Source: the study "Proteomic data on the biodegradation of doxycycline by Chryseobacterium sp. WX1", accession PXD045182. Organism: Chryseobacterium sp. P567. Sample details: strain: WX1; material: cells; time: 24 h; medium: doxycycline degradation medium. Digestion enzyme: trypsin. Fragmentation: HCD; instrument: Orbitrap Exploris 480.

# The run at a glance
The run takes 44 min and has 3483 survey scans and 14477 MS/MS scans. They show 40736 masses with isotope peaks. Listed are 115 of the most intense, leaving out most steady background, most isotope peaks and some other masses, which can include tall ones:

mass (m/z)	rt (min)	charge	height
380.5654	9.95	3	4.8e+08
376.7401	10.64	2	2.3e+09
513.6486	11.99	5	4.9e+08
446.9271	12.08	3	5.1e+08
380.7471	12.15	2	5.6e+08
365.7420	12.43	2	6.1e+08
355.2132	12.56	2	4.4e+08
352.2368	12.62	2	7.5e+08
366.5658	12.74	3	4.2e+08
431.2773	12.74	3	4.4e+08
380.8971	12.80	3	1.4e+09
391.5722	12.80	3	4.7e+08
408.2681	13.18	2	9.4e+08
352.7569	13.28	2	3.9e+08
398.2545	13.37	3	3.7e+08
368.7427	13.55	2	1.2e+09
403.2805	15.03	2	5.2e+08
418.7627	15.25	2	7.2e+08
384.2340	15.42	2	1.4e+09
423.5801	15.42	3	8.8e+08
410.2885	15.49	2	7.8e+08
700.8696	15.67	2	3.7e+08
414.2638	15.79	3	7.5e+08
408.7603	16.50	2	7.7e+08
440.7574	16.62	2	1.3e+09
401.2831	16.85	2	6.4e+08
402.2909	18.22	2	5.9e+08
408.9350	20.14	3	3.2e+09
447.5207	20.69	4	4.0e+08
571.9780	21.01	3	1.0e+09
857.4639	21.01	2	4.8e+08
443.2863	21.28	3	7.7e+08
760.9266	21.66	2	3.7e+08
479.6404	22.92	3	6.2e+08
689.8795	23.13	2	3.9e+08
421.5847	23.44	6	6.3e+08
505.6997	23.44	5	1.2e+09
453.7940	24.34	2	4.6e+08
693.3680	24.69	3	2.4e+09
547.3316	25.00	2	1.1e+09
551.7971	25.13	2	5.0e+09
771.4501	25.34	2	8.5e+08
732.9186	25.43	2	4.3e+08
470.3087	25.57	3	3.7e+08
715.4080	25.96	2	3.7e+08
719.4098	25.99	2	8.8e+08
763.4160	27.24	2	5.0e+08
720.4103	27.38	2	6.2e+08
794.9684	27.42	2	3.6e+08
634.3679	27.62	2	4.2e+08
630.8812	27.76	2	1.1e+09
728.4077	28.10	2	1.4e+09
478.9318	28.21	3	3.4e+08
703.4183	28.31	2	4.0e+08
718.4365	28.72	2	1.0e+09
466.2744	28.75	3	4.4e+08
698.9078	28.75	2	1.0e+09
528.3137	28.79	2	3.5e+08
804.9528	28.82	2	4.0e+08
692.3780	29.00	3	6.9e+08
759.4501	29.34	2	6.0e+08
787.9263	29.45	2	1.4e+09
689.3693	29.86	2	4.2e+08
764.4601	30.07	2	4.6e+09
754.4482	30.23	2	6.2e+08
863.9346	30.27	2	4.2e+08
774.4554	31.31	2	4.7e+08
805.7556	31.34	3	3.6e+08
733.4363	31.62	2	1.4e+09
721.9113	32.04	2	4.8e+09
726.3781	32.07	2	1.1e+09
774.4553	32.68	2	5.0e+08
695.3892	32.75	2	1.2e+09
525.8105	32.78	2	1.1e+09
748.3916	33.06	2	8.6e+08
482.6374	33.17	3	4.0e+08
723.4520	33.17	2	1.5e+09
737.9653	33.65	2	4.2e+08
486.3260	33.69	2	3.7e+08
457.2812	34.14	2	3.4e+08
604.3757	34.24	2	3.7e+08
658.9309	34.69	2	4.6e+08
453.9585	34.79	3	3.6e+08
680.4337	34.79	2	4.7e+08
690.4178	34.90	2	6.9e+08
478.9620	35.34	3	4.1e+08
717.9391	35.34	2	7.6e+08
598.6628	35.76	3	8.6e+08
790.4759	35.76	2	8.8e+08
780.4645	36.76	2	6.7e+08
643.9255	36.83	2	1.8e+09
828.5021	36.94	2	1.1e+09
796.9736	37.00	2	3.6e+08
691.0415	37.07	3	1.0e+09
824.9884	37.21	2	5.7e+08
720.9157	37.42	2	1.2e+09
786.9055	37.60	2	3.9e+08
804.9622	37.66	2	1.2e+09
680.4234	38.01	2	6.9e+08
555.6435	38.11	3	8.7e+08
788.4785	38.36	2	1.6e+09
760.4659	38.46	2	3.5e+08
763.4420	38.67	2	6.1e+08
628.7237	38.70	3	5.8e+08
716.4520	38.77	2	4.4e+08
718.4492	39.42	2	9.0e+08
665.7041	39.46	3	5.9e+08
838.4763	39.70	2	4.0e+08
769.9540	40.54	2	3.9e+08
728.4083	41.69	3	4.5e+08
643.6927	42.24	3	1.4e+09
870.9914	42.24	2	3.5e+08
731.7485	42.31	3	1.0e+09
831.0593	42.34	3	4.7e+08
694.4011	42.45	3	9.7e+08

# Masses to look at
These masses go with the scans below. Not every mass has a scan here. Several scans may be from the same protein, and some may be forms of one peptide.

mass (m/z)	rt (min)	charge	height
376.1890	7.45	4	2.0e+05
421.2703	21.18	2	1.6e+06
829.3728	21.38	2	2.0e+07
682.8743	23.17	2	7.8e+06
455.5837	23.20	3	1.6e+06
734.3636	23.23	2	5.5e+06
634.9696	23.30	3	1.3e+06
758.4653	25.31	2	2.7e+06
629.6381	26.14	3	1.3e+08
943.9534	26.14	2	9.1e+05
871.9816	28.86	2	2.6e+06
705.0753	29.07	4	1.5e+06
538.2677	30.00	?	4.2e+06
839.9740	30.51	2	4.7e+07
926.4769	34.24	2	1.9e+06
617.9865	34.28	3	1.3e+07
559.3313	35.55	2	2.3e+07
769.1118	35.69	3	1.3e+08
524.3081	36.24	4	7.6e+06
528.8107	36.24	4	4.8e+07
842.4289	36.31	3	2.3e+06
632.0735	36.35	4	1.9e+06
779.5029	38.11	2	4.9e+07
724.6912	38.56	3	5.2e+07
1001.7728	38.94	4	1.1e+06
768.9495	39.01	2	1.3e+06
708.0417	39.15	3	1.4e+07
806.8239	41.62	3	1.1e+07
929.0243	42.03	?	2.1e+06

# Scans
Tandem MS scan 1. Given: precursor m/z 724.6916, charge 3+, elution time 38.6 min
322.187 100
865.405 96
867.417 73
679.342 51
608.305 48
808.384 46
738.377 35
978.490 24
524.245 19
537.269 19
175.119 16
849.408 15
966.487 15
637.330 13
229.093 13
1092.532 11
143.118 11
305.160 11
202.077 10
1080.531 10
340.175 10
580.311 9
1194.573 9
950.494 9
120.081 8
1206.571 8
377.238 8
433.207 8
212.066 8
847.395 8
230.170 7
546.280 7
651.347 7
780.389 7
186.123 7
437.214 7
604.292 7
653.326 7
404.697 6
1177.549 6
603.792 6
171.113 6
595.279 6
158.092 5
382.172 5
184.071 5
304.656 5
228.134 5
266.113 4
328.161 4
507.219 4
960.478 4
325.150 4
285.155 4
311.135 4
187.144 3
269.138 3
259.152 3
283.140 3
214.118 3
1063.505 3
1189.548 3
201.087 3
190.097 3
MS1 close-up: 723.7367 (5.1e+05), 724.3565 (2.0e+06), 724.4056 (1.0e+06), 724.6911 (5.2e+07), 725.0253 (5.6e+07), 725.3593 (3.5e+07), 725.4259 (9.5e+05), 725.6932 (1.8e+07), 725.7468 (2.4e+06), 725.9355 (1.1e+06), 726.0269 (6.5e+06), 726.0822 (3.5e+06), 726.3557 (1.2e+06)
Fragment ions: y1 at 175.12, y2 at 322.19, y3 at 437.21, y4 at 524.25, y5 at 637.33, y6 at 738.38, y7 at 867.42, y8 at 966.49, y9 at 1080.53, y10 at 1194.57, b1 at 377.24, b2 at 537.27, b3 at 608.31, b4 at 679.34, b5 at 808.38, b6 at 865.41, b7 at 978.49, b8 at 1092.53, b9 at 1206.57, y1-NH3 at 158.09, y2-NH3 at 305.16, y4-NH3 at 507.22, y7-H2O at 849.41, y9-NH3 at 1063.51, y10-NH3 at 1177.55, b6-H2O at 847.40, b7-H2O at 960.48, b9-NH3 at 1189.55, a3 at 580.31, a4 at 651.35, a5 at 780.39, a7 at 950.49, internal GL-CO at 143.12, internal GL at 171.11, internal NV-CO at 186.12, internal AE at 201.09, internal NV at 214.12, internal LN at 228.13, internal NN at 229.09, internal GLN at 285.16, internal NNV at 328.16, immonium F at 120.08, intact tag at 230.17
Leading candidate: [TMT6plex]-FC[Carbamidomethyl]AAEGLNNVETLSDFR
Assignment confidence: 99%
From: Thiol peroxidase (tpx, A0A411DM60, Chryseobacterium indologenes)

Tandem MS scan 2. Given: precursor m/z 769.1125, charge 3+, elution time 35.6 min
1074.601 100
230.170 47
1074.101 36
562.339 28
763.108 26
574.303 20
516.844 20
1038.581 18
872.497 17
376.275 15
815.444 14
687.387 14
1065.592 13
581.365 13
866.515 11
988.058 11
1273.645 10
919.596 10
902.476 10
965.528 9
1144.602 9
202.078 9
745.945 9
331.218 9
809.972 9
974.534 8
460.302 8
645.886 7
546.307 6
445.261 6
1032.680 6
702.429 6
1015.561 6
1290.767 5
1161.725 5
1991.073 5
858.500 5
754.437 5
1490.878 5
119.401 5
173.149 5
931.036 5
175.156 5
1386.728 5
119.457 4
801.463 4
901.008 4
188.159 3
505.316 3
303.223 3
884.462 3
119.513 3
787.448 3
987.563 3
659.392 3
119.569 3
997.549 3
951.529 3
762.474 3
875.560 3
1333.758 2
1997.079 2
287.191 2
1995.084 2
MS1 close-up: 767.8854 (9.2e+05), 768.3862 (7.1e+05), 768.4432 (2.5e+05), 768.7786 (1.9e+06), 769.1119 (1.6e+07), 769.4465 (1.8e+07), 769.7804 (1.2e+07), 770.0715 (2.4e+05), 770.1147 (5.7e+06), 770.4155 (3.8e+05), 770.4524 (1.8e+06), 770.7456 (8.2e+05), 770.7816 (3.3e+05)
Fragment ions: y1 at 376.28, y2 at 505.32, y3 at 562.34, y4 at 919.60, y4 2+ at 460.30, y5 at 1032.68, y5 2+ at 516.84, y6 at 1161.73, y6 2+ at 581.37, y7 at 1290.77, y7 2+ at 645.89, y8 2+ at 702.43, y9 at 1490.88, y9 2+ at 745.95, y10 2+ at 809.97, y11 2+ at 866.52, y12 2+ at 931.04, y13 2+ at 988.06, b1 at 331.22, b2 at 445.26, b3 at 574.30, b4 at 687.39, b5 at 815.44, b6 at 902.48, b7 at 1015.56, b8 at 1144.60, b9 at 1273.65, b10 at 1386.73, b11 2+ at 872.50, b12 2+ at 901.01, b13 2+ at 965.53, y10-NH3 2+ at 801.46, b6-H2O at 884.46, b7-H2O at 997.55, a1 at 303.22, a3 at 546.31, a4 at 659.39, a5 at 787.45, a7 at 987.56, parent-H2O 3+ at 763.11, intact tag at 230.17
Leading candidate: [TMT6plex]-TNELQSLEELK[TMT6plex]GEK[TMT6plex]
Assignment confidence: 50%
Next best: [TMT6plex]-TNEIQSLEELK[TMT6plex]GEK[TMT6plex] (prob. 50%)
Leucine and isoleucine cannot be told apart here.
From: Thioredoxin family protein (EU348_06035, A0A411DK74, Chryseobacterium indologenes)

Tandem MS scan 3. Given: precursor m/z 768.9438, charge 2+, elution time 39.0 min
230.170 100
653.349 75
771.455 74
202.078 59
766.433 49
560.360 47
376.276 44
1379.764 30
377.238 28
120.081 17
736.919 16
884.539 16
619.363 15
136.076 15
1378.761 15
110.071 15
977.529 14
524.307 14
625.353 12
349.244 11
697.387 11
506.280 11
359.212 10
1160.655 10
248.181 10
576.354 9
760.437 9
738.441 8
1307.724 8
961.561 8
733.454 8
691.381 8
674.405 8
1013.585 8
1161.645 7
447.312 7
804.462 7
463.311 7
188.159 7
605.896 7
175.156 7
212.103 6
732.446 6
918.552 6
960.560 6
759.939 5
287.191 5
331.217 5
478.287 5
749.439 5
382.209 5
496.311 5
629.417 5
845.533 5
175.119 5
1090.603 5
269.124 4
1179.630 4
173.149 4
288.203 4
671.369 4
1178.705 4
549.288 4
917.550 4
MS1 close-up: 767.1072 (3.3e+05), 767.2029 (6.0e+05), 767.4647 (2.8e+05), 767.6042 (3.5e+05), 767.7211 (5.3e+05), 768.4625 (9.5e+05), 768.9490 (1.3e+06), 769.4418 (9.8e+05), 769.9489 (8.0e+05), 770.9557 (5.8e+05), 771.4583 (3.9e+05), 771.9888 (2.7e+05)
Fragment ions: y1 at 376.28, y2 at 463.31, y3 at 560.36, y4 at 674.41, y5 at 771.46, y6 at 884.54, y7 at 1013.59, y8 at 1160.66, b1 at 377.24, b2 at 524.31, b3 at 653.35, b4 at 766.43, b6 at 977.53, a1 at 349.24, a2 at 496.31, a3 at 625.35, a4 at 738.44, parent-H2O 2+ at 759.94, parent-NH3 2+ at 760.44, internal PN at 212.10, immonium F at 120.08, intact tag at 230.17
Leading candidate: [TMT6plex]-FFELPNPSK[TMT6plex]
Assignment confidence: 99%
From: Thioredoxin family protein (EU348_06035, A0A411DK74, Chryseobacterium indologenes)

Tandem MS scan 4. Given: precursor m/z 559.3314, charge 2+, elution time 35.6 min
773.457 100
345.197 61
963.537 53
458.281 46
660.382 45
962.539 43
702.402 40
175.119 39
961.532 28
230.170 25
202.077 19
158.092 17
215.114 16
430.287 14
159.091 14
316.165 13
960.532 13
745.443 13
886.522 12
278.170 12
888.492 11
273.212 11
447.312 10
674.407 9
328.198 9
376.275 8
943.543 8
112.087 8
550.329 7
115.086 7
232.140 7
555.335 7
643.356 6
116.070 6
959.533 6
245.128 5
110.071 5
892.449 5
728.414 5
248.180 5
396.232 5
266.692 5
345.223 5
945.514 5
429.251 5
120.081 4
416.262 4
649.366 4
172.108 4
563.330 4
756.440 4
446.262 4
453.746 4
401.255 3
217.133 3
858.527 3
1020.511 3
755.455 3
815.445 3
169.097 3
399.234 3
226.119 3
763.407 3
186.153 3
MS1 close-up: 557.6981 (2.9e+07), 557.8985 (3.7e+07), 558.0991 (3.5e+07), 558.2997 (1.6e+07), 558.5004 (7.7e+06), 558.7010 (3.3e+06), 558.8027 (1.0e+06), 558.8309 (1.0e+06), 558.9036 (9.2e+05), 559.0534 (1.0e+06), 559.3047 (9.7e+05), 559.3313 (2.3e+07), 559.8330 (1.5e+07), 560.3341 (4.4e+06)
Fragment ions: y1 at 175.12, y2 at 232.14, y3 at 345.22, y4 at 416.26, y5 at 563.33, y6 at 660.38, b1 at 345.20, b2 at 458.28, b3 at 555.34, b4 at 702.40, b6 at 886.52, b7 at 943.54, y1-NH3 at 158.09, y2-NH3 at 215.11, y3-NH3 at 328.20, y4-NH3 at 399.23, y6-NH3 at 643.36, y7-NH3 at 756.44, a2 at 430.29, a4 at 674.41, a6 at 858.53, parent-H2O 2+ at 550.33, internal PF-CO at 217.13, internal PF at 245.13, internal PFA at 316.17, internal LPFA at 429.25, immonium R-NH3 at 112.09, immonium F at 120.08, intact tag at 230.17
Leading candidate: [TMT6plex]-DLPFALGR
Assignment confidence: 99%
From: Thiol peroxidase (tpx, A0A411DM60, Chryseobacterium indologenes)

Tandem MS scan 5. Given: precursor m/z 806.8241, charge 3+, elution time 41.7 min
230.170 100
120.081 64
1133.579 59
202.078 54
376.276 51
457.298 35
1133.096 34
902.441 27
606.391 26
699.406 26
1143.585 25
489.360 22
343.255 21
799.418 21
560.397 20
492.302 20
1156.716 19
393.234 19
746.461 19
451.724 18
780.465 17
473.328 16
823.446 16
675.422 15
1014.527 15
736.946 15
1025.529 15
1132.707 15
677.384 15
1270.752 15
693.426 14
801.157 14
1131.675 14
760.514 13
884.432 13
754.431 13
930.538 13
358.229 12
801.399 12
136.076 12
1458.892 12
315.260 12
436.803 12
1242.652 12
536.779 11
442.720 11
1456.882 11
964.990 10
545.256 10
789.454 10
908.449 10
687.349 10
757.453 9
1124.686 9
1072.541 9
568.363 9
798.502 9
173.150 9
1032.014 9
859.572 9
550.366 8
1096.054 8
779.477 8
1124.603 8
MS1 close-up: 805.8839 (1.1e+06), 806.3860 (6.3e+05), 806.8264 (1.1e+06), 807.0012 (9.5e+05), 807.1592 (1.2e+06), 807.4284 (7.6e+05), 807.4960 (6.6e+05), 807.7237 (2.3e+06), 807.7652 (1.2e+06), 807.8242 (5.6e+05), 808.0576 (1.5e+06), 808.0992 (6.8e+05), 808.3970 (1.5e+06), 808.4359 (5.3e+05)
Fragment ions: y1 at 376.28, y2 at 489.36, y3 at 560.40, y4 at 675.42, y5 at 746.46, b4 2+ at 436.80, b7 2+ at 606.39, b9 2+ at 736.95, b10 2+ at 780.47, parent-NH3 3+ at 801.16, immonium F at 120.08, intact tag at 230.17
Leading candidate: [TMT6plex]-TAIK[TMT6plex]PLEFNSIADALK[TMT6plex]
Assignment confidence: 99%
From: DUF5689 domain-containing protein (EU348_17615, A0A411DR90, Chryseobacterium indologenes)

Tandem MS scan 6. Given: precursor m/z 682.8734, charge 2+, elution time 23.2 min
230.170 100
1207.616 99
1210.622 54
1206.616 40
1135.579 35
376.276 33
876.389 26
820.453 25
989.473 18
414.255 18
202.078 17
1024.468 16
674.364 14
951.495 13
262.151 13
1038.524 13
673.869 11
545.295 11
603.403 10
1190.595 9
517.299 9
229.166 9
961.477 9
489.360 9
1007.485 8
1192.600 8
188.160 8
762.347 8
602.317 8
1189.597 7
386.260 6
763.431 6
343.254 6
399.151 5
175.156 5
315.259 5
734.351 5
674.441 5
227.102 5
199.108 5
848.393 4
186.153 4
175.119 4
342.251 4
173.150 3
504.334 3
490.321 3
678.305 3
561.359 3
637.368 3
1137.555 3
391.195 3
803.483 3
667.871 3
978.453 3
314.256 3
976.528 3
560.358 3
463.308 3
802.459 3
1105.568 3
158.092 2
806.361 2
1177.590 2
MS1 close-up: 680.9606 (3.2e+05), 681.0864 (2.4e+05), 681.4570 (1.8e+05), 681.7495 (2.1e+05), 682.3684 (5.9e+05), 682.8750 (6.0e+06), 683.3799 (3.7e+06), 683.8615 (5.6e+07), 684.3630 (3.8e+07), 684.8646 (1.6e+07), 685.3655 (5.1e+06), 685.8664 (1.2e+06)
Fragment ions: y1 at 376.28, y2 at 489.36, y3 at 603.40, y4 at 763.43, y5 at 820.45, y6 at 951.50, y7 at 1038.52, b2 at 414.26, b3 at 545.30, b4 at 602.32, b5 at 762.35, b6 at 876.39, b7 at 989.47, a2 at 386.26, a3 at 517.30, a5 at 734.35, a6 at 848.39, a7 at 961.48, parent-H2O 2+ at 673.87, parent-NH3 2+ at 674.36, intact tag at 230.17
Leading candidate: [TMT6plex]-PSMGC[Carbamidomethyl]NIK[TMT6plex]
Assignment confidence: 99%
From: Thioredoxin family protein (EU348_06035, A0A411DK74, Chryseobacterium indologenes)

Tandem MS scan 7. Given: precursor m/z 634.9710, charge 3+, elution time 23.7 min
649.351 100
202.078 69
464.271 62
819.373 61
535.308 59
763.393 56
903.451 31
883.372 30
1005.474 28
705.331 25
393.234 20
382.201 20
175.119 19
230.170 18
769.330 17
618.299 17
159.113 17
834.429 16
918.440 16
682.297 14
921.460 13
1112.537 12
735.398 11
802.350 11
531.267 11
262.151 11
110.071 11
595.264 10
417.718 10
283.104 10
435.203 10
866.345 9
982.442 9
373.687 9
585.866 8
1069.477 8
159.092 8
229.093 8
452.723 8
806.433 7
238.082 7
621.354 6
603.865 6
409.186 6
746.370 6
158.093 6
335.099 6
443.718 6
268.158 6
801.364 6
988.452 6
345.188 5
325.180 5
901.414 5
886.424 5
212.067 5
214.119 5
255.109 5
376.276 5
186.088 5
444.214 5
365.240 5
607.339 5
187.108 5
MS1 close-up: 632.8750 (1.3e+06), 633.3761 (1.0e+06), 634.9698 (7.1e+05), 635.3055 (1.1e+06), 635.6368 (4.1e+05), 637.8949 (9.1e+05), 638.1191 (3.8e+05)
Fragment ions: y1 at 175.12, y2 at 262.15, y3 at 409.19, y4 at 595.26, y5 at 682.30, y6 at 769.33, y7 at 883.37, y8 at 982.44, y9 at 1069.48, b1 at 393.23, b2 at 464.27, b3 at 535.31, b4 at 649.35, b5 at 763.39, b6 at 834.43, b7 at 921.46, y1-NH3 at 158.09, y3-CH4SO at 345.19, y4-CH4SO at 531.27, y5-CH4SO at 618.30, y6-CH4SO at 705.33, y7-CH4SO at 819.37, y7-NH3 at 866.35, y8-CH4SO at 918.44, y9-CH4SO at 1005.47, b5-NH3 at 746.37, b7-H2O at 903.45, a1 at 365.24, a4 at 621.35, a5 at 735.40, a6 at 806.43, internal SV-CO at 159.11, internal AN at 186.09, internal SV at 187.11, internal VN at 214.12, internal NN at 229.09, immonium W at 159.09, intact tag at 230.17
Leading candidate: [TMT6plex]-YAANNASVNSSWM[Oxidation]SR
Assignment confidence: 99%
From: Succinate dehydrogenase cytochrome b subunit (EU348_02080, A0A411DI09, Chryseobacterium indologenes)

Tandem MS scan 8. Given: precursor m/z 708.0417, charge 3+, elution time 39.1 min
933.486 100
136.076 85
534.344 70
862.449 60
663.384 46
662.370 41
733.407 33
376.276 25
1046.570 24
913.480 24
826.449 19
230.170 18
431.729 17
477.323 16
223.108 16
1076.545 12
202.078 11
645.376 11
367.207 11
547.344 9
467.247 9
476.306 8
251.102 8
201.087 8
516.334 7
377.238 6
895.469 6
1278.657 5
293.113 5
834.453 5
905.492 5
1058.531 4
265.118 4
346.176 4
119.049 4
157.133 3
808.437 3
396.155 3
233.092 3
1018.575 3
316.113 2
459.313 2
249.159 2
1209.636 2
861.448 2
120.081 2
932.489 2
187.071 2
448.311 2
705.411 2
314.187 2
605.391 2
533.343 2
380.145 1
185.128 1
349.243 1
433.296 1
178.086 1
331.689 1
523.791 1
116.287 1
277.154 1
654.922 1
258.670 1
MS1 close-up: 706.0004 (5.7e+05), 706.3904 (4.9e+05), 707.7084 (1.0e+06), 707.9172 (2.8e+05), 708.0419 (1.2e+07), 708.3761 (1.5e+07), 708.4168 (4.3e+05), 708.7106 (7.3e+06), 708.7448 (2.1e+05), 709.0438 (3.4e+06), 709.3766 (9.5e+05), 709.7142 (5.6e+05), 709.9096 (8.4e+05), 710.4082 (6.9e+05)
Fragment ions: y1 at 376.28, y2 at 477.32, y3 at 534.34, y4 at 663.38, y5 at 826.45, y6 at 913.48, y7 at 1076.55, b1 at 377.24, b2 at 476.31, b3 at 547.34, b4 at 662.37, b5 at 733.41, b6 at 862.45, b7 at 933.49, b8 at 1046.57, b9 at 1209.64, y2-H2O at 459.31, y3-H2O at 516.33, y3-H2O 2+ at 258.67, y4-H2O at 645.38, y5-H2O at 808.44, y6-H2O at 895.47, y7-H2O at 1058.53, b10-H2O at 1278.66, a1 at 349.24, a2 at 448.31, a5 at 705.41, a6 at 834.45, a7 at 905.49, a8 at 1018.58, internal AI-CO at 157.13, internal AI at 185.13, internal AD at 187.07, internal AE at 201.09, internal YS-CO at 223.11, internal YS-H2O at 233.09, internal IY-CO at 249.16, internal YS at 251.10, internal YE-CO at 265.12, internal IY at 277.15, internal YE at 293.11, internal DAE at 316.11, internal SYE at 380.15, immonium F at 120.08, immonium Y at 136.08, intact tag at 230.17
Leading candidate: [TMT6plex]-FVADAEAIYSYEGTK[TMT6plex]
Assignment confidence: 99%
From: Acyl-CoA dehydrogenase (EU348_13355, A0A411DP89, Chryseobacterium indologenes)

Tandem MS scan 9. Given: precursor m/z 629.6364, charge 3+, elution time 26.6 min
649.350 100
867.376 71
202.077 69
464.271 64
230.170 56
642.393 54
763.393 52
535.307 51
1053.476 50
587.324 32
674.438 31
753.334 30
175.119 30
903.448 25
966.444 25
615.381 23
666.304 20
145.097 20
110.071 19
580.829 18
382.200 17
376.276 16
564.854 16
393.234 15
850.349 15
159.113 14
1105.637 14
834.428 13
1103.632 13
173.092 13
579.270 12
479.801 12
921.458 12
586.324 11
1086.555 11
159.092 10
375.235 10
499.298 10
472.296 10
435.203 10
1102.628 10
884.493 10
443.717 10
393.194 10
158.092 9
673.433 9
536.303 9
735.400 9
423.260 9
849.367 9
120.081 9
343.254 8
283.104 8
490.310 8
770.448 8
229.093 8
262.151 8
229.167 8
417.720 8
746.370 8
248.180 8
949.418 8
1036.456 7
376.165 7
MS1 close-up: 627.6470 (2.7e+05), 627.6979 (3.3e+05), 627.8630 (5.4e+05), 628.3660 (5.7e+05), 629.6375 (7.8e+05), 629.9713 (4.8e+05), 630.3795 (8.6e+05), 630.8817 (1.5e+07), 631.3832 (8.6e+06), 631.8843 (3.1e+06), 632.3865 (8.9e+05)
Against scan 7, the neutral mass is about 16.00 Da lighter. Recurring here: scan 7's b2, b3, b4, b5, b6, b7, y1 and y2. Moved by the same mass: scan 7's y4 to 579.27, y5 to 666.30, y6 to 753.33, y7 to 867.38, y8 to 966.44.
Fragment ions: y1 at 175.12, y2 at 262.15, y3 at 393.19, y4 at 579.27, y5 at 666.30, y6 at 753.33, y7 at 867.38, y8 at 966.44, y9 at 1053.48, b1 at 393.23, b2 at 464.27, b3 at 535.31, b4 at 649.35, b5 at 763.39, b6 at 834.43, b7 at 921.46, y1-NH3 at 158.09, y3-NH3 at 376.17, y7-H2O at 849.37, y7-NH3 at 850.35, y8-NH3 at 949.42, y9-NH3 at 1036.46, b5-NH3 at 746.37, b7-H2O at 903.45, a5 at 735.40, internal NN at 229.09, immonium W at 159.09, intact tag at 230.17
Leading candidate: [TMT6plex]-YAANNASVNSSWMSR
Assignment confidence: 99%
From: Succinate dehydrogenase cytochrome b subunit (EU348_02080, A0A411DI09, Chryseobacterium indologenes)

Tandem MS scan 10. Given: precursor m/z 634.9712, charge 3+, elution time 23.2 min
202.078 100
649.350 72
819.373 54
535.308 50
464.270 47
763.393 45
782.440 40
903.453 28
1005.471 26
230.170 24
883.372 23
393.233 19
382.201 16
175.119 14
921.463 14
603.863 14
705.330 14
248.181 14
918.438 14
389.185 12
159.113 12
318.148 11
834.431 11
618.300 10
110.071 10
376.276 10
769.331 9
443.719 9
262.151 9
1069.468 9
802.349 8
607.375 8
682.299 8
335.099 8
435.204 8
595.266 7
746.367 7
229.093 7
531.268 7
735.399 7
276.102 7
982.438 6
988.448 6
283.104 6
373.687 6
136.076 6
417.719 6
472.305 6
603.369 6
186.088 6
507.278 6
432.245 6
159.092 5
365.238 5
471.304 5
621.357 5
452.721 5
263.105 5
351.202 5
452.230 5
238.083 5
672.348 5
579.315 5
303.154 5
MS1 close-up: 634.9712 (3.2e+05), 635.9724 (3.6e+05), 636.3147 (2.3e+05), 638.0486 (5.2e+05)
Same precursor as scan 7. The peaks in common include scan 7's y1, y2, y4, y5, y6, y7, y8 and y9.
Fragment ions: y1 at 175.12, y2 at 262.15, y4 at 595.27, y5 at 682.30, y6 at 769.33, y7 at 883.37, y8 at 982.44, y9 at 1069.47, b1 at 393.23, b2 at 464.27, b3 at 535.31, b4 at 649.35, b5 at 763.39, b6 at 834.43, b7 at 921.46, y4-CH4SO at 531.27, y5-CH4SO at 618.30, y6-CH4SO at 705.33, y7-CH4SO at 819.37, y8-CH4SO at 918.44, y9-CH4SO at 1005.47, b5-NH3 at 746.37, b7-H2O at 903.45, a1 at 365.24, a4 at 621.36, a5 at 735.40, internal AN at 186.09, internal NN at 229.09, immonium Y at 136.08, immonium W at 159.09, intact tag at 230.17
Leading candidate: [TMT6plex]-YAANNASVNSSWM[Oxidation]SR
Assignment confidence: 99%
From: Succinate dehydrogenase cytochrome b subunit (EU348_02080, A0A411DI09, Chryseobacterium indologenes)

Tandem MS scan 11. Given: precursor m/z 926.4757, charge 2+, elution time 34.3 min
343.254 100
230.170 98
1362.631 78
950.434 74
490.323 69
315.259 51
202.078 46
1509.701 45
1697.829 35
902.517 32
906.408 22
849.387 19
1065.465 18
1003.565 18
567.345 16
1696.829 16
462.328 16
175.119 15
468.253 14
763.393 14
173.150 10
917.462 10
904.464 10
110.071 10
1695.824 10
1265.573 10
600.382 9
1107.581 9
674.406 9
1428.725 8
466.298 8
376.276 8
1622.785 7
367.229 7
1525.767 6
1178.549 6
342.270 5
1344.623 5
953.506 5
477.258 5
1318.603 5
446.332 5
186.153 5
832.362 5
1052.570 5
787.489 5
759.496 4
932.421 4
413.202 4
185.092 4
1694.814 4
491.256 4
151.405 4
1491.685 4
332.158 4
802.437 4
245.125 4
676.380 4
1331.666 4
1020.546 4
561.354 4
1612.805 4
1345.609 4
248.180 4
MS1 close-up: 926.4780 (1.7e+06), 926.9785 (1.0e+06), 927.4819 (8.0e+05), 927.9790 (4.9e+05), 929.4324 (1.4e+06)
Fragment ions: y1 at 175.12, y5 at 491.26, y8 at 849.39, y9 at 950.43, y10 at 1065.47, y11 at 1178.55, y12 at 1265.57, y13 at 1362.63, y14 at 1509.70, b1 at 343.25, b2 at 490.32, b4 at 674.41, b5 at 787.49, b6 at 902.52, b7 at 1003.57, y2-NH3 at 245.13, y3-NH3 at 332.16, y8-NH3 at 832.36, y9-H2O at 932.42, y13-H2O at 1344.62, y13-NH3 at 1345.61, y14-H2O at 1491.69, a1 at 315.26, a2 at 462.33, a5 at 759.50, internal PS at 185.09, internal PSID at 413.20, intact tag at 230.17
Leading candidate: [TMT6plex]-IFPSIDTPTC[Carbamidomethyl]AASSR
Assignment confidence: 99%
From: Thiol peroxidase (tpx, A0A411DM60, Chryseobacterium indologenes)

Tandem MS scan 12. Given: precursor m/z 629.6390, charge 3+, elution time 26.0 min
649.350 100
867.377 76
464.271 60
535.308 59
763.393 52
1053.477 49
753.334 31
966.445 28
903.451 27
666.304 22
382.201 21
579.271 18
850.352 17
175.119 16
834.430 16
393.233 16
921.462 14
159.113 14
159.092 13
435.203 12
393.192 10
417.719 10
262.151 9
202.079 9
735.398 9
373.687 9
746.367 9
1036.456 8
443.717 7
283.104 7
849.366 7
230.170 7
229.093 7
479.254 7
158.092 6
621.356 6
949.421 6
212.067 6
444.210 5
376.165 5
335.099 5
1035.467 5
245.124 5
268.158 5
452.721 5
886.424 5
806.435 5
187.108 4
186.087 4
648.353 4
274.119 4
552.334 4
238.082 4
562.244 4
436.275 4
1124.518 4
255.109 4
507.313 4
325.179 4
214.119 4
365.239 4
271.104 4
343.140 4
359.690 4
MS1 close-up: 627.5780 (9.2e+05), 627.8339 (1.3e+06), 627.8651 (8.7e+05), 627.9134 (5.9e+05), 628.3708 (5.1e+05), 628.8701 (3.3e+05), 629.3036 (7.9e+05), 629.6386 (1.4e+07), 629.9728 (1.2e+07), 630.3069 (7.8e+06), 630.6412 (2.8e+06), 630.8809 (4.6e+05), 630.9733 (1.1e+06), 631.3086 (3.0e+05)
Same precursor as scan 9. The peaks in common include scan 9's y2, y3, y4, y5, y6, y7, y8 and y9.
Fragment ions: y1 at 175.12, y2 at 262.15, y3 at 393.19, y4 at 579.27, y5 at 666.30, y6 at 753.33, y7 at 867.38, y8 at 966.45, y9 at 1053.48, y10 at 1124.52, b1 at 393.23, b2 at 464.27, b3 at 535.31, b4 at 649.35, b5 at 763.39, b6 at 834.43, b7 at 921.46, y1-NH3 at 158.09, y2-NH3 at 245.12, y3-NH3 at 376.17, y4-NH3 at 562.24, y7-H2O at 849.37, y7-NH3 at 850.35, y8-NH3 at 949.42, y9-H2O at 1035.47, y9-NH3 at 1036.46, b5-NH3 at 746.37, b7-H2O at 903.45, a1 at 365.24, a2 at 436.28, a3 at 507.31, a4 at 621.36, a5 at 735.40, a6 at 806.44, internal SV-CO at 159.11, internal AN at 186.09, internal SV at 187.11, internal VN at 214.12, internal NN at 229.09, internal SW at 274.12, immonium W at 159.09, intact tag at 230.17
Leading candidate: [TMT6plex]-YAANNASVNSSWMSR
Assignment confidence: 99%
From: Succinate dehydrogenase cytochrome b subunit (EU348_02080, A0A411DI09, Chryseobacterium indologenes)

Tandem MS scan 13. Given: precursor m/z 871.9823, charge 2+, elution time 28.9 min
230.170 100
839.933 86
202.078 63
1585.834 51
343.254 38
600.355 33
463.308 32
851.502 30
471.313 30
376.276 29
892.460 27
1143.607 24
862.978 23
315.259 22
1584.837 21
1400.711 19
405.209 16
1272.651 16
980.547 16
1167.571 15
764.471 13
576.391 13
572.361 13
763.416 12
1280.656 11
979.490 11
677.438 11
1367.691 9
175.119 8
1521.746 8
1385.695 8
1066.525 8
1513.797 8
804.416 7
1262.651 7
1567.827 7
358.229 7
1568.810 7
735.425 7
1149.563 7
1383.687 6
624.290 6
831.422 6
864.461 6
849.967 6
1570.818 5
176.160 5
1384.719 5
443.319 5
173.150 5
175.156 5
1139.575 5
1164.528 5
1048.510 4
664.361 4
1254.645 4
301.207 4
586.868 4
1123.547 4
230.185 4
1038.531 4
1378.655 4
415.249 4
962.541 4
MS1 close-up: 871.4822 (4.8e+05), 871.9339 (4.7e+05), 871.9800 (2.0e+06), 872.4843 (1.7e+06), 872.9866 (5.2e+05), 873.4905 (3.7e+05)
Fragment ions: y1 at 376.28, y2 at 463.31, y3 at 576.39, y4 at 677.44, y5 at 764.47, y6 at 851.50, y7 at 980.55, y8 at 1143.61, y9 at 1272.65, y10 at 1400.71, b1 at 343.25, b2 at 471.31, b3 at 600.36, b4 at 763.42, b5 at 892.46, b6 at 979.49, b7 at 1066.53, b8 at 1167.57, b9 at 1280.66, b10 at 1367.69, y7-H2O at 962.54, y9-H2O at 1254.65, y10-NH3 at 1383.69, b7-H2O at 1048.51, b8-H2O at 1149.56, b9-H2O at 1262.65, a1 at 315.26, a2 at 443.32, a3 at 572.36, a4 at 735.43, a5 at 864.46, a7 at 1038.53, a8 at 1139.58, parent-H2O 2+ at 862.98, intact tag at 230.17
Leading candidate: [TMT6plex]-LQEYESSTLSK[TMT6plex]
Assignment confidence: 99%
From: histidine kinase (EU348_17135, A0A411DR51, Chryseobacterium indologenes)

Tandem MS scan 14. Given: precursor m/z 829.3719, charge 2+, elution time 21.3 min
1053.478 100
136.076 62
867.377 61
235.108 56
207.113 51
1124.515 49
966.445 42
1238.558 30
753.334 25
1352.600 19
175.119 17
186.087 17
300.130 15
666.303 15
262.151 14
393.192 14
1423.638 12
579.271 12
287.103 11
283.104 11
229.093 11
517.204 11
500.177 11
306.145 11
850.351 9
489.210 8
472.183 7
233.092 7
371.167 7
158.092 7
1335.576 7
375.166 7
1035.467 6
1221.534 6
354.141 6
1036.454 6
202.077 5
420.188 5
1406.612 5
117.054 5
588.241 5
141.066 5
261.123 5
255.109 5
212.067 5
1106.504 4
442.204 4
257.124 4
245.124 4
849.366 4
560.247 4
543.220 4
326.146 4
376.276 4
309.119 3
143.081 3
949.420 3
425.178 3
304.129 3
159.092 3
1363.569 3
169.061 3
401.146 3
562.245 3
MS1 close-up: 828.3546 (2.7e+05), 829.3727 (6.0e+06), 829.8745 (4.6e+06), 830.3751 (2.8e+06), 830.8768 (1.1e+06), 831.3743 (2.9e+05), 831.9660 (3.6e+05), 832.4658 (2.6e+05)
Compared with scan 9, the neutral mass is about 229.16 Da lighter. Recurring here: scan 9's y2, y3, y4, y5, y6, y7, y8 and y9. Shifted by that mass: that scan's b2 to 235.11, b3 to 306.15, b4 to 420.19.
Fragment ions: y1 at 175.12, y2 at 262.15, y3 at 393.19, y4 at 579.27, y5 at 666.30, y6 at 753.33, y7 at 867.38, y8 at 966.45, y9 at 1053.48, y10 at 1124.52, y11 at 1238.56, y12 at 1352.60, y13 at 1423.64, b2 at 235.11, b3 at 306.15, b4 at 420.19, y1-NH3 at 158.09, y2-NH3 at 245.12, y4-NH3 at 562.25, y7-H2O at 849.37, y7-NH3 at 850.35, y8-NH3 at 949.42, y9-H2O at 1035.47, y9-NH3 at 1036.45, y10-H2O at 1106.50, y11-NH3 at 1221.53, y12-NH3 at 1335.58, y13-NH3 at 1406.61, b5-NH3 at 517.20, b6-NH3 at 588.24, a2 at 207.11, internal AA at 143.08, internal AN at 186.09, internal NN at 229.09, internal AAN at 257.12, internal ANN at 300.13, internal AANN at 371.17, immonium Y at 136.08, immonium W at 159.09
Leading candidate: YAANNASVNSSWMSR
Assignment confidence: 99%
From: Succinate dehydrogenase cytochrome b subunit (EU348_02080, A0A411DI09, Chryseobacterium indologenes)

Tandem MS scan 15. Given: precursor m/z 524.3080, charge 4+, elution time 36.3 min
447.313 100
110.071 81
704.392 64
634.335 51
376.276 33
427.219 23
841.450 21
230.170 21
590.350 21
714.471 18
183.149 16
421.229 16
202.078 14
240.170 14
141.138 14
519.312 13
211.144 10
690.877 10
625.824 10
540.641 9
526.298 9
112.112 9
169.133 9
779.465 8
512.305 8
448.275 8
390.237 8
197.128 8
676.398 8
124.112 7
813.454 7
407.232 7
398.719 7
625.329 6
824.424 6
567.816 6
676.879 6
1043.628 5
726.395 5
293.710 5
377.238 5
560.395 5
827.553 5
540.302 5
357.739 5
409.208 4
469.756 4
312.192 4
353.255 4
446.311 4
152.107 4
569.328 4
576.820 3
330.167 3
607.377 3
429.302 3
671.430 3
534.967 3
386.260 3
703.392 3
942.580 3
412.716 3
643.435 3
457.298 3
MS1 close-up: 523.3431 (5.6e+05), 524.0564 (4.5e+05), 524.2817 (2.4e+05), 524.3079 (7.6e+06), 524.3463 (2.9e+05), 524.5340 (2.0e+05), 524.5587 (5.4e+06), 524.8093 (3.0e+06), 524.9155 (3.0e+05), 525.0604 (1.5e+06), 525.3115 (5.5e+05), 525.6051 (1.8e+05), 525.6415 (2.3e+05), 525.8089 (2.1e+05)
Fragment ions: y1 at 376.28, y2 at 447.31, y3 at 560.40, y4 at 643.44, y5 at 714.47, y5 2+ at 357.74, y6 at 827.55, y7 at 942.58, y8 at 1043.63, b1 at 377.24, b2 at 448.28, b3 at 519.31, b4 at 590.35, b5 at 704.39, b6 at 841.45, b6 2+ at 421.23, b7 2+ at 469.76, b8 2+ at 526.30, b9 2+ at 576.82, b10 2+ at 634.34, b11 2+ at 690.88, b12 2+ at 726.40, y2-H2O at 429.30, b6-NH3 at 824.42, b6-NH3 2+ at 412.72, b9-H2O 2+ at 567.82, b10-H2O 2+ at 625.33, b10-NH3 2+ at 625.82, a5 at 676.40, a6 at 813.45, internal T[Dehydrated]I-CO at 169.13, internal PL-CO at 183.15, internal T[Dehydrated]I at 197.13, internal PL at 211.14, internal PLT at 312.19, internal LTD at 330.17, internal PLTD at 427.22, internal PLTDL at 540.30, immonium H at 110.07, intact tag at 230.17
Leading candidate: [TMT6plex]-FAAANHPLTDLAT[Dehydrated]IAK[TMT6plex]
Assignment confidence: 90%
From: DUF5689 domain-containing protein (EU348_17615, A0A411DR90, Chryseobacterium indologenes)

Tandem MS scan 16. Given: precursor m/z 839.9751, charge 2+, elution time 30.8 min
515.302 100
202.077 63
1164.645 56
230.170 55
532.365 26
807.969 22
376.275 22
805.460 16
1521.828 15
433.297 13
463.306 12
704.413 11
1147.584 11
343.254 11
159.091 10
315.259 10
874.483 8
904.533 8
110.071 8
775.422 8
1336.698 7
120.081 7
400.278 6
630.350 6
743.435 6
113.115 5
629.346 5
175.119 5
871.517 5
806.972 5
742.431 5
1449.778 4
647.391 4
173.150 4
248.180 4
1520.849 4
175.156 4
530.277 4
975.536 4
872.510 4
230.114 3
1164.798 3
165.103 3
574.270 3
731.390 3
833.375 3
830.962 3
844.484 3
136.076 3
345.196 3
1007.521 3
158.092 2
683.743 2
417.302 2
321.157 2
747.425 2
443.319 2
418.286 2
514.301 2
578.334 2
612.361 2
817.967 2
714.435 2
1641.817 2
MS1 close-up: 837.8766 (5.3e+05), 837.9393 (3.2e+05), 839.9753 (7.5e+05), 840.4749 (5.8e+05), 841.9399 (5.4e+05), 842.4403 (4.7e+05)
Fragment ions: y1 at 376.28, y2 at 433.30, y4 at 647.39, y5 at 704.41, y6 at 805.46, y7 at 904.53, y9 at 1164.65, y11 at 1336.70, b1 at 343.25, b2 at 400.28, b3 at 515.30, b4 at 612.36, b5 at 775.42, b6 at 874.48, b7 at 975.54, a1 at 315.26, a5 at 747.43, parent-H2O 2+ at 830.96, immonium Y at 136.08, intact tag at 230.17
Leading candidate: [TMT6plex]-IGDPYVTGE[Methyl]AGK[TMT6plex]
Assignment confidence: 90%
From: Aminotransferase class I/II-fold pyridoxal phosphate-dependent enzyme (EU348_21135, A0A411DT26, Chryseobacterium indologenes)

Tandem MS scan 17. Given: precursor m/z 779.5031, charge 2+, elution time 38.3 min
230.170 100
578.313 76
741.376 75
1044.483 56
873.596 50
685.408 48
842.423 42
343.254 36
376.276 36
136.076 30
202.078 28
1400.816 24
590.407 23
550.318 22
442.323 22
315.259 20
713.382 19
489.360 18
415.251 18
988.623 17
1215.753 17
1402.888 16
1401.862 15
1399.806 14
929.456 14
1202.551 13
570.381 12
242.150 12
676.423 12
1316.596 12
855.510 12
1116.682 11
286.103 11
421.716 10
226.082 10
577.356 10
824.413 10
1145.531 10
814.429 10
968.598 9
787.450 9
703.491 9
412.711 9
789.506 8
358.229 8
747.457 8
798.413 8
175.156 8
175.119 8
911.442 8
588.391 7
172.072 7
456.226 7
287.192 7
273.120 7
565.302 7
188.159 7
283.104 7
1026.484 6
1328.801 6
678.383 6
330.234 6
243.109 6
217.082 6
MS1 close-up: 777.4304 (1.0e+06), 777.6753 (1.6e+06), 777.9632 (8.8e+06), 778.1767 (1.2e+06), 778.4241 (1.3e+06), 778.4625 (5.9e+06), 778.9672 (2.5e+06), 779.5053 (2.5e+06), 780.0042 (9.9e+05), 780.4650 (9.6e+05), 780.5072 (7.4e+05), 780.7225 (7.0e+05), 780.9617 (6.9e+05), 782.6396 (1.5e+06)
Fragment ions: y1 at 376.28, y2 at 489.36, y3 at 590.41, y4 at 703.49, y6 at 873.60, y7 at 988.62, y8 at 1116.68, y9 at 1215.75, b1 at 343.25, b2 at 442.32, b3 at 570.38, b4 at 685.41, b6 at 855.51, b7 at 968.60, a1 at 315.26, intact tag at 230.17
Leading candidate: [TMT6plex]-IVQN[Deamidated]GLITLK[TMT6plex]
Assignment confidence: 99%
From: Acyl-CoA dehydrogenase (EU348_13355, A0A411DP89, Chryseobacterium indologenes)

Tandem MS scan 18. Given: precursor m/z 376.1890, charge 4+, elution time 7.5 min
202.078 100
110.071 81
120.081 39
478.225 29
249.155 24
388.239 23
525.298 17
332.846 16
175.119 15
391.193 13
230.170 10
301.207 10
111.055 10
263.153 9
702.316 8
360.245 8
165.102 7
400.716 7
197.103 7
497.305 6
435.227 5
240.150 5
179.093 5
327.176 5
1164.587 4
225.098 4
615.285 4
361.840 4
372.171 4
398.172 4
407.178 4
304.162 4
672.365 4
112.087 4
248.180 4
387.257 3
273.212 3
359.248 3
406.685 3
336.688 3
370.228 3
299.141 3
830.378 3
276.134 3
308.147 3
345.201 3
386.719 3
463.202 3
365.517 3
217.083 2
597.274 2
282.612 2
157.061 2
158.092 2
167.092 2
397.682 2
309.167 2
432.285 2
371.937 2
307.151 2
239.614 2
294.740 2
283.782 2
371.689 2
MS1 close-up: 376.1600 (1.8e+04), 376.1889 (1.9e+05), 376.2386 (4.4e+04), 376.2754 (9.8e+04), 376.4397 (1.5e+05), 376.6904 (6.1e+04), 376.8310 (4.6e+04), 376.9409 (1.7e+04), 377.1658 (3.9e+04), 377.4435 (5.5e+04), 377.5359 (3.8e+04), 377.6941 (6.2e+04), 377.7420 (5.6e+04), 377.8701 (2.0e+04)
Fragment ions: y1 at 175.12, y2 at 304.16, y3 at 391.19, y4 at 478.23, y4 2+ at 239.61, y5 at 615.29, y5 2+ at 308.15, y6 at 702.32, y7 at 830.38, y9 3+ at 372.17, b1 at 301.21, b2 at 388.24, b3 at 525.30, b3 2+ at 263.15, b4 at 672.37, b4 2+ at 336.69, b5 2+ at 400.72, y1-NH3 at 158.09, y5-H2O at 597.27, y5-H2O 2+ at 299.14, y7-H2O 2+ at 406.69, y7-NH3 2+ at 407.18, b2-H2O at 370.23, b6-H2O 2+ at 435.23, a1 at 273.21, a2 at 360.25, a3 at 497.31, parent-H2O 4+ at 371.69, parent-NH3 4+ at 371.94, internal SH-CO at 197.10, internal SE at 217.08, internal SH at 225.10, internal FQ at 276.13, immonium H at 110.07, immonium R-NH3 at 112.09, immonium F at 120.08, intact tag at 230.17
Leading candidate: [TMT6plex]-ASHFQSHSSER
Assignment confidence: 99%
From: Filaggrin-2 (FLG2, Q5D862, Homo sapiens), a common contaminant

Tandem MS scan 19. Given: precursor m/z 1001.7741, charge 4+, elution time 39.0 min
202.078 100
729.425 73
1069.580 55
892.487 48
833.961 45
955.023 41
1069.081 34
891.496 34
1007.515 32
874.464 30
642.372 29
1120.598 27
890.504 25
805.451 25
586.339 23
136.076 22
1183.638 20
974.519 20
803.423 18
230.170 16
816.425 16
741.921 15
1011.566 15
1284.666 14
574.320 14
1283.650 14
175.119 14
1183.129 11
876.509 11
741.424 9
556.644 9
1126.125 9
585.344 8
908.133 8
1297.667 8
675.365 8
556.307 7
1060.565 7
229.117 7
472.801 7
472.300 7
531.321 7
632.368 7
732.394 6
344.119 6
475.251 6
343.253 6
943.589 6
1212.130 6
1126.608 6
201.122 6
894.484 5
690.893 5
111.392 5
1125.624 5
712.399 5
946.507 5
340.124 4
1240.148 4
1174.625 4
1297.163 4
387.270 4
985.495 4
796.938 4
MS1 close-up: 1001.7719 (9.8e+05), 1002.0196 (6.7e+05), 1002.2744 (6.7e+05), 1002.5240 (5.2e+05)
Fragment ions: y1 at 175.12, y3 at 387.27, y5 at 531.32, y6 at 632.37, y7 at 729.43, y8 at 892.49, y9 at 1007.52, y10 at 1120.60, y11 at 1283.65, b1 at 343.25, b3 at 586.34, b4 at 943.59, b4 2+ at 472.30, b6 2+ at 585.34, b7 2+ at 642.37, b8 2+ at 690.89, b9 2+ at 741.42, b10 2+ at 805.45, b11 2+ at 833.96, b12 2+ at 890.50, b13 2+ at 955.02, b14 2+ at 1011.57, b15 2+ at 1069.08, b16 2+ at 1125.62, b17 2+ at 1183.13, b19 2+ at 1240.15, b20 2+ at 1297.16, y7-NH3 at 712.40, y8-H2O at 874.46, b10-NH3 2+ at 796.94, b13-NH3 2+ at 946.51, b15-NH3 2+ at 1060.57, b17-NH3 2+ at 1174.63, internal SL at 201.12, internal ID at 229.12, internal DGGN at 344.12, immonium Y at 136.08, intact tag at 230.17, b4 2+ M+1 at 472.80, b9 2+ M+1 at 741.92, b15 2+ M+1 at 1069.58, b16 2+ M+1 at 1126.13, b17 2+ M+1 at 1183.64, b20 2+ M+1 at 1297.67
Leading candidate: [TMT6plex]-LQDK[TMT6plex]PENPTQGIEIDIDGGNQYLDYPTGSLVR
Assignment confidence: 99%
From: DUF5689 domain-containing protein (EU348_17615, A0A411DR90, Chryseobacterium indologenes)

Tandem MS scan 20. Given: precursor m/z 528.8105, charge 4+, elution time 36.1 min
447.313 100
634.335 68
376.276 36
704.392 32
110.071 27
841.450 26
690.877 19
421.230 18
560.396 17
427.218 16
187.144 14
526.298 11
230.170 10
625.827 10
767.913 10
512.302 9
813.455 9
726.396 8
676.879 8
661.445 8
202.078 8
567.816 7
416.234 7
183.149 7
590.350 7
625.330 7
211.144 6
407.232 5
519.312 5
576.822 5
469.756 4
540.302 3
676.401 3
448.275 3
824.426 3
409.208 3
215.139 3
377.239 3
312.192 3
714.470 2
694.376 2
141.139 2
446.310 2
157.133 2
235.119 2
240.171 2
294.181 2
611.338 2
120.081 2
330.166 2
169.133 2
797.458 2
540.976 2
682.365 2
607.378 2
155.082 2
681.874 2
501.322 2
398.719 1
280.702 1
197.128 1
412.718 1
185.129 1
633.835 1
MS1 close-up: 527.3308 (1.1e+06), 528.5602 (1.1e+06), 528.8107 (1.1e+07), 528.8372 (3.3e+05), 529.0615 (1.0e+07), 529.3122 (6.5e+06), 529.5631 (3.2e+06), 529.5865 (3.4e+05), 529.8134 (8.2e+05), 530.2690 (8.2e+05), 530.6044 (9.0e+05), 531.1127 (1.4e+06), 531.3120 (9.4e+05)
Against scan 15, this peptide measures about 18.01 Da heavier. Recurring here: scan 15's b8 2+, b9 2+, b10 2+, b11 2+, b12 2+, y1, y2 and y3. Moved by the same mass: scan 15's y4 to 661.45.
Fragment ions: y1 at 376.28, y2 at 447.31, y3 at 560.40, y3 2+ at 280.70, y4 at 661.45, y13 2+ at 797.46, b1 at 377.24, b2 at 448.28, b3 at 519.31, b4 at 590.35, b5 at 704.39, b6 at 841.45, b6 2+ at 421.23, b7 2+ at 469.76, b8 2+ at 526.30, b9 2+ at 576.82, b10 2+ at 634.34, b11 2+ at 690.88, b12 2+ at 726.40, y5-H2O at 714.47, b6-NH3 at 824.43, b6-NH3 2+ at 412.72, b9-H2O 2+ at 567.82, b10-H2O 2+ at 625.33, b10-NH3 2+ at 625.83, b11-H2O 2+ at 681.87, b11-NH3 2+ at 682.37, b13-H2O 2+ at 767.91, a5 at 676.40, a6 at 813.46, internal LA-CO at 157.13, internal PL-CO at 183.15, internal LA at 185.13, internal LT-CO at 187.14, internal LT-H2O at 197.13, internal PL at 211.14, internal LT at 215.14, internal HP at 235.12, internal PLT-H2O at 294.18, internal PLT at 312.19, internal LTD at 330.17, internal PLTD at 427.22, internal PLTDL at 540.30, internal PLTDLA at 611.34, immonium H at 110.07, immonium F at 120.08, intact tag at 230.17
Leading candidate: [TMT6plex]-FAAANHPLTDLATIAK[TMT6plex]
Assignment confidence: 99%
From: DUF5689 domain-containing protein (EU348_17615, A0A411DR90, Chryseobacterium indologenes)

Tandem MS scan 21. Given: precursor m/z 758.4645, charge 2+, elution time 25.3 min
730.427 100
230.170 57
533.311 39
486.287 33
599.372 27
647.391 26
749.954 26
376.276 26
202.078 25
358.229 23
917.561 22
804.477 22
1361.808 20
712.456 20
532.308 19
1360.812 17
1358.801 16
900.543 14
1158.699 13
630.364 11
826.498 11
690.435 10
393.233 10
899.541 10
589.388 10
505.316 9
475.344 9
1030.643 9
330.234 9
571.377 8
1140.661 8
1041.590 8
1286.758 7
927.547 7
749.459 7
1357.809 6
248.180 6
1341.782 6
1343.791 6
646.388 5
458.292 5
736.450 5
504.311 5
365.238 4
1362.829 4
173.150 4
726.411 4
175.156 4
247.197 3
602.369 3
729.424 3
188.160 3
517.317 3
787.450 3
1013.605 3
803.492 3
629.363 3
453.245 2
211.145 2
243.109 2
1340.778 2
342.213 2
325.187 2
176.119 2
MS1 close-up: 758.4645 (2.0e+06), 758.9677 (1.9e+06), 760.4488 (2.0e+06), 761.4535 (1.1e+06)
Fragment ions: y1 at 376.28, y2 at 475.34, y3 at 589.39, y4 at 690.44, y5 at 804.48, y6 at 917.56, y7 at 1030.64, y8 at 1158.70, b1 at 358.23, b2 at 486.29, b3 at 599.37, b4 at 712.46, b5 at 826.50, b6 at 927.55, b7 at 1041.59, b8 at 1140.66, y5-NH3 at 787.45, y6-NH3 at 900.54, a1 at 330.23, a2 at 458.29, a3 at 571.38, parent-H2O 2+ at 749.46, parent-NH3 2+ at 749.95, intact tag at 230.17
Leading candidate: [TMT6plex]-QQIINTNVK[TMT6plex]
Assignment confidence: 99%
From: Uncharacterized protein (EG352_20400, A0A3G5YWW8, Chryseobacterium indologenes)

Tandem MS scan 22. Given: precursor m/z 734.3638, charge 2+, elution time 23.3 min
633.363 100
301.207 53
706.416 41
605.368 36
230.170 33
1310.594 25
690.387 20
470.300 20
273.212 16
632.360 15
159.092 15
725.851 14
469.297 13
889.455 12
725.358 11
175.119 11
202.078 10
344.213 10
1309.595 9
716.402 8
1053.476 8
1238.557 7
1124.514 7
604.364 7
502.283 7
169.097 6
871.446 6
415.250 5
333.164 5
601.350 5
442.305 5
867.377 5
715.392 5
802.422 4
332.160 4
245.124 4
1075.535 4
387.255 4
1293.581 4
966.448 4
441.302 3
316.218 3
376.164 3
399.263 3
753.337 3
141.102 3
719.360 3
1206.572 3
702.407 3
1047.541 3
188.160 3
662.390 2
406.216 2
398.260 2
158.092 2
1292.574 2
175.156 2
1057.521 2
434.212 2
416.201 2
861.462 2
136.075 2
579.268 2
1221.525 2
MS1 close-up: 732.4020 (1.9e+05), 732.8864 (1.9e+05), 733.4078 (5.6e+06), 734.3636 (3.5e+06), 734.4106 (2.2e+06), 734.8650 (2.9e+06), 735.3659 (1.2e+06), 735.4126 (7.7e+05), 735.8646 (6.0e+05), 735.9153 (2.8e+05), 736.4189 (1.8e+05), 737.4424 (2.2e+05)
Against scan 14, the neutral mass is about 190.02 Da lighter. Shared peaks include scan 14's y1, y4, y6, y7, y8, y9 and y10.
Fragment ions: y1 at 175.12, y4 at 579.27, y6 at 753.34, y7 at 867.38, y8 at 966.45, y9 at 1053.48, y10 at 1124.51, b1 at 344.21, b2 at 415.25, b3 at 502.28, b4 at 601.35, b5 at 715.39, b6 at 802.42, b7 at 889.46, b8 at 1075.54, b9 at 1206.57, y1-NH3 at 158.09, y2-NH3 at 245.12, y3-NH3 at 376.16, b7-H2O at 871.45, b8-H2O at 1057.52, a1 at 316.22, a2 at 387.26, a7 at 861.46, a8 at 1047.54, parent-H2O 2+ at 725.36, parent-NH3 2+ at 725.85, immonium W at 159.09, intact tag at 230.17
Leading candidate: [TMT6plex]-NASVNSSWMSR
Assignment confidence: 99%
From: Succinate dehydrogenase cytochrome b subunit (EU348_02080, A0A411DI09, Chryseobacterium indologenes)

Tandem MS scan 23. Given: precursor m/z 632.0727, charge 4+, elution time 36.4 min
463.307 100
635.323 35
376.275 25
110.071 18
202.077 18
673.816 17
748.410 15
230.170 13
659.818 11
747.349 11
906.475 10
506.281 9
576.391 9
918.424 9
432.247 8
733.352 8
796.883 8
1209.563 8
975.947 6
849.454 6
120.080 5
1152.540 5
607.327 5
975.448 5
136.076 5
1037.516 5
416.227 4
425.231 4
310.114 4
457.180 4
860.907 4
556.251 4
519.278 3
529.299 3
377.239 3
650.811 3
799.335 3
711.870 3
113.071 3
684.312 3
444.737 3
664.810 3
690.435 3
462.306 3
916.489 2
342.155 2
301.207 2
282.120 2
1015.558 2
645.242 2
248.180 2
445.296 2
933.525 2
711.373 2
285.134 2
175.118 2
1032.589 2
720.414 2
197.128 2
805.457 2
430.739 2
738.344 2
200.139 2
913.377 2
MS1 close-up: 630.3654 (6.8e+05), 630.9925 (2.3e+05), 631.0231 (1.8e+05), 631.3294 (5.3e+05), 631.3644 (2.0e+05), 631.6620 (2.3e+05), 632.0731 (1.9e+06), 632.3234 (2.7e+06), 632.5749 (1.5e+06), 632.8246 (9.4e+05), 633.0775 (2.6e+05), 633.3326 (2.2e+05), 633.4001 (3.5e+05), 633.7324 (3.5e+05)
Fragment ions: y1 at 376.28, y2 at 463.31, y3 at 576.39, y4 at 690.44, y5 at 805.46, y6 at 933.53, y7 at 1032.59, b1 at 377.24, b2 at 506.28, b3 at 635.32, b4 at 748.41, b5 at 849.45, b6 at 906.48, b7 at 1037.52, b8 at 1152.54, b9 at 1209.56, b10 2+ at 673.82, b11 2+ at 747.35, b12 2+ at 796.88, b13 2+ at 860.91, b14 2+ at 918.42, b15 2+ at 975.45, y2-H2O at 445.30, y6-NH3 at 916.49, y7-NH3 at 1015.56, b10-H2O 2+ at 664.81, b11-H2O 2+ at 738.34, a3 at 607.33, a4 at 720.41, internal HF at 285.13, internal N[Deamidated]GH at 310.11, internal GHF at 342.16, internal N[Deamidated]GHF at 457.18, immonium H at 110.07, immonium F at 120.08, intact tag at 230.17, b15 2+ M+1 at 975.95
Leading candidate: [TMT6plex]-FEELTGMN[Deamidated]GHFVQDNISK[TMT6plex]
Assignment confidence: 98%
From: dTDP-4-dehydrorhamnose 3,5-epimerase (rfbC, A0AAD0YSL5, Chryseobacterium indologenes)

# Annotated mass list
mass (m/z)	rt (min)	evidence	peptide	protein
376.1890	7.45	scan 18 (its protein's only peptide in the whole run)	[TMT6plex]-ASHFQSHSSER	FLG2 of Homo sapiens, a contaminant (rests on one peptide)
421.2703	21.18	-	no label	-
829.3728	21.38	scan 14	YAANNASVNSSWMSR	Succinate dehydrogenase cytochrome b subunit (A0A411DI09)
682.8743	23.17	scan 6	[TMT6plex]-PSMGC[Carbamidomethyl]NIK[TMT6plex]	Thioredoxin family protein (A0A411DK74)
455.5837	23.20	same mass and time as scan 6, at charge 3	[TMT6plex]-PSMGC[Carbamidomethyl]NIK[TMT6plex]	Thioredoxin family protein (A0A411DK74)
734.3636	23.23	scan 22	[TMT6plex]-NASVNSSWMSR	Succinate dehydrogenase cytochrome b subunit (A0A411DI09)
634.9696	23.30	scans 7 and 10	[TMT6plex]-YAANNASVNSSWM[Oxidation]SR	Succinate dehydrogenase cytochrome b subunit (A0A411DI09)
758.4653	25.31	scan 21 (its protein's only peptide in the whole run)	[TMT6plex]-QQIINTNVK[TMT6plex]	Uncharacterized protein (A0A3G5YWW8) (rests on one peptide)
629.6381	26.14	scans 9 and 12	[TMT6plex]-YAANNASVNSSWMSR	Succinate dehydrogenase cytochrome b subunit (A0A411DI09)
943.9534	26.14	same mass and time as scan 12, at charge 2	[TMT6plex]-YAANNASVNSSWMSR	Succinate dehydrogenase cytochrome b subunit (A0A411DI09)
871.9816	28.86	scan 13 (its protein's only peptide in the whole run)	[TMT6plex]-LQEYESSTLSK[TMT6plex]	histidine kinase (A0A411DR51) (rests on one peptide)
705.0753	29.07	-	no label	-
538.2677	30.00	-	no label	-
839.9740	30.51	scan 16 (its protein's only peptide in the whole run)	[TMT6plex]-IGDPYVTGE[Methyl]AGK[TMT6plex]	Aminotransferase class I/II-fold pyridoxal phosphate-dependent enzyme (A0A411DT26) (rests on one peptide)
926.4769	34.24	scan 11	[TMT6plex]-IFPSIDTPTC[Carbamidomethyl]AASSR	tpx
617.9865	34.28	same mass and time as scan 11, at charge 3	[TMT6plex]-IFPSIDTPTC[Carbamidomethyl]AASSR	tpx
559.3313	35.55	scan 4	[TMT6plex]-DLPFALGR	tpx
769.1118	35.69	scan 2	[TMT6plex]-TNELQSLEELK[TMT6plex]GEK[TMT6plex] (I or L uncertain)	Thioredoxin family protein (A0A411DK74)
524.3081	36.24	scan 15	[TMT6plex]-FAAANHPLTDLAT[Dehydrated]IAK[TMT6plex]	DUF5689 domain-containing protein (A0A411DR90)
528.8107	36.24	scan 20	[TMT6plex]-FAAANHPLTDLATIAK[TMT6plex]	DUF5689 domain-containing protein (A0A411DR90)
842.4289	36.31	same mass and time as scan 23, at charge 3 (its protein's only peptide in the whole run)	[TMT6plex]-FEELTGMN[Deamidated]GHFVQDNISK[TMT6plex]	rfbC (rests on one peptide)
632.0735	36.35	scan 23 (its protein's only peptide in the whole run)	[TMT6plex]-FEELTGMN[Deamidated]GHFVQDNISK[TMT6plex]	rfbC (rests on one peptide)
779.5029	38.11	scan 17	[TMT6plex]-IVQN[Deamidated]GLITLK[TMT6plex]	Acyl-CoA dehydrogenase (A0A411DP89)
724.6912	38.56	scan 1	[TMT6plex]-FC[Carbamidomethyl]AAEGLNNVETLSDFR	tpx
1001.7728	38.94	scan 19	[TMT6plex]-LQDK[TMT6plex]PENPTQGIEIDIDGGNQYLDYPTGSLVR	DUF5689 domain-containing protein (A0A411DR90)
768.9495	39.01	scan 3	[TMT6plex]-FFELPNPSK[TMT6plex]	Thioredoxin family protein (A0A411DK74)
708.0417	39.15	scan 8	[TMT6plex]-FVADAEAIYSYEGTK[TMT6plex]	Acyl-CoA dehydrogenase (A0A411DP89)
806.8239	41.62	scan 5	[TMT6plex]-TAIK[TMT6plex]PLEFNSIADALK[TMT6plex]	DUF5689 domain-containing protein (A0A411DR90)
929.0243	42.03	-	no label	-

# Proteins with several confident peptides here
- Scans 1, 4 and 11: 3 peptides of Thiol peroxidase (tpx, A0A411DM60, Chryseobacterium indologenes). These scans cover residues 52-66 and 86-110 of its 166 residues.
- Scans 2, 3 and 6: 3 peptides of Thioredoxin family protein (EU348_06035, A0A411DK74, Chryseobacterium indologenes). These scans cover residues 16-38 and 175-182 of its 184 residues.
- Scans 5, 15, 19 and 20: 3 peptides of DUF5689 domain-containing protein (EU348_17615, A0A411DR90, Chryseobacterium indologenes). These scans cover residues 39-54, 88-119 and 169-184 of its 468 residues.
- Scans 7, 9, 10, 12, 14 and 22: 2 peptides of Succinate dehydrogenase cytochrome b subunit (EU348_02080, A0A411DI09, Chryseobacterium indologenes). These scans cover residues 90-104 of its 220 residues.
- Scans 8 and 17: 2 peptides of Acyl-CoA dehydrogenase (EU348_13355, A0A411DP89, Chryseobacterium indologenes). These scans cover residues 275-284 and 420-434 of its 452 residues.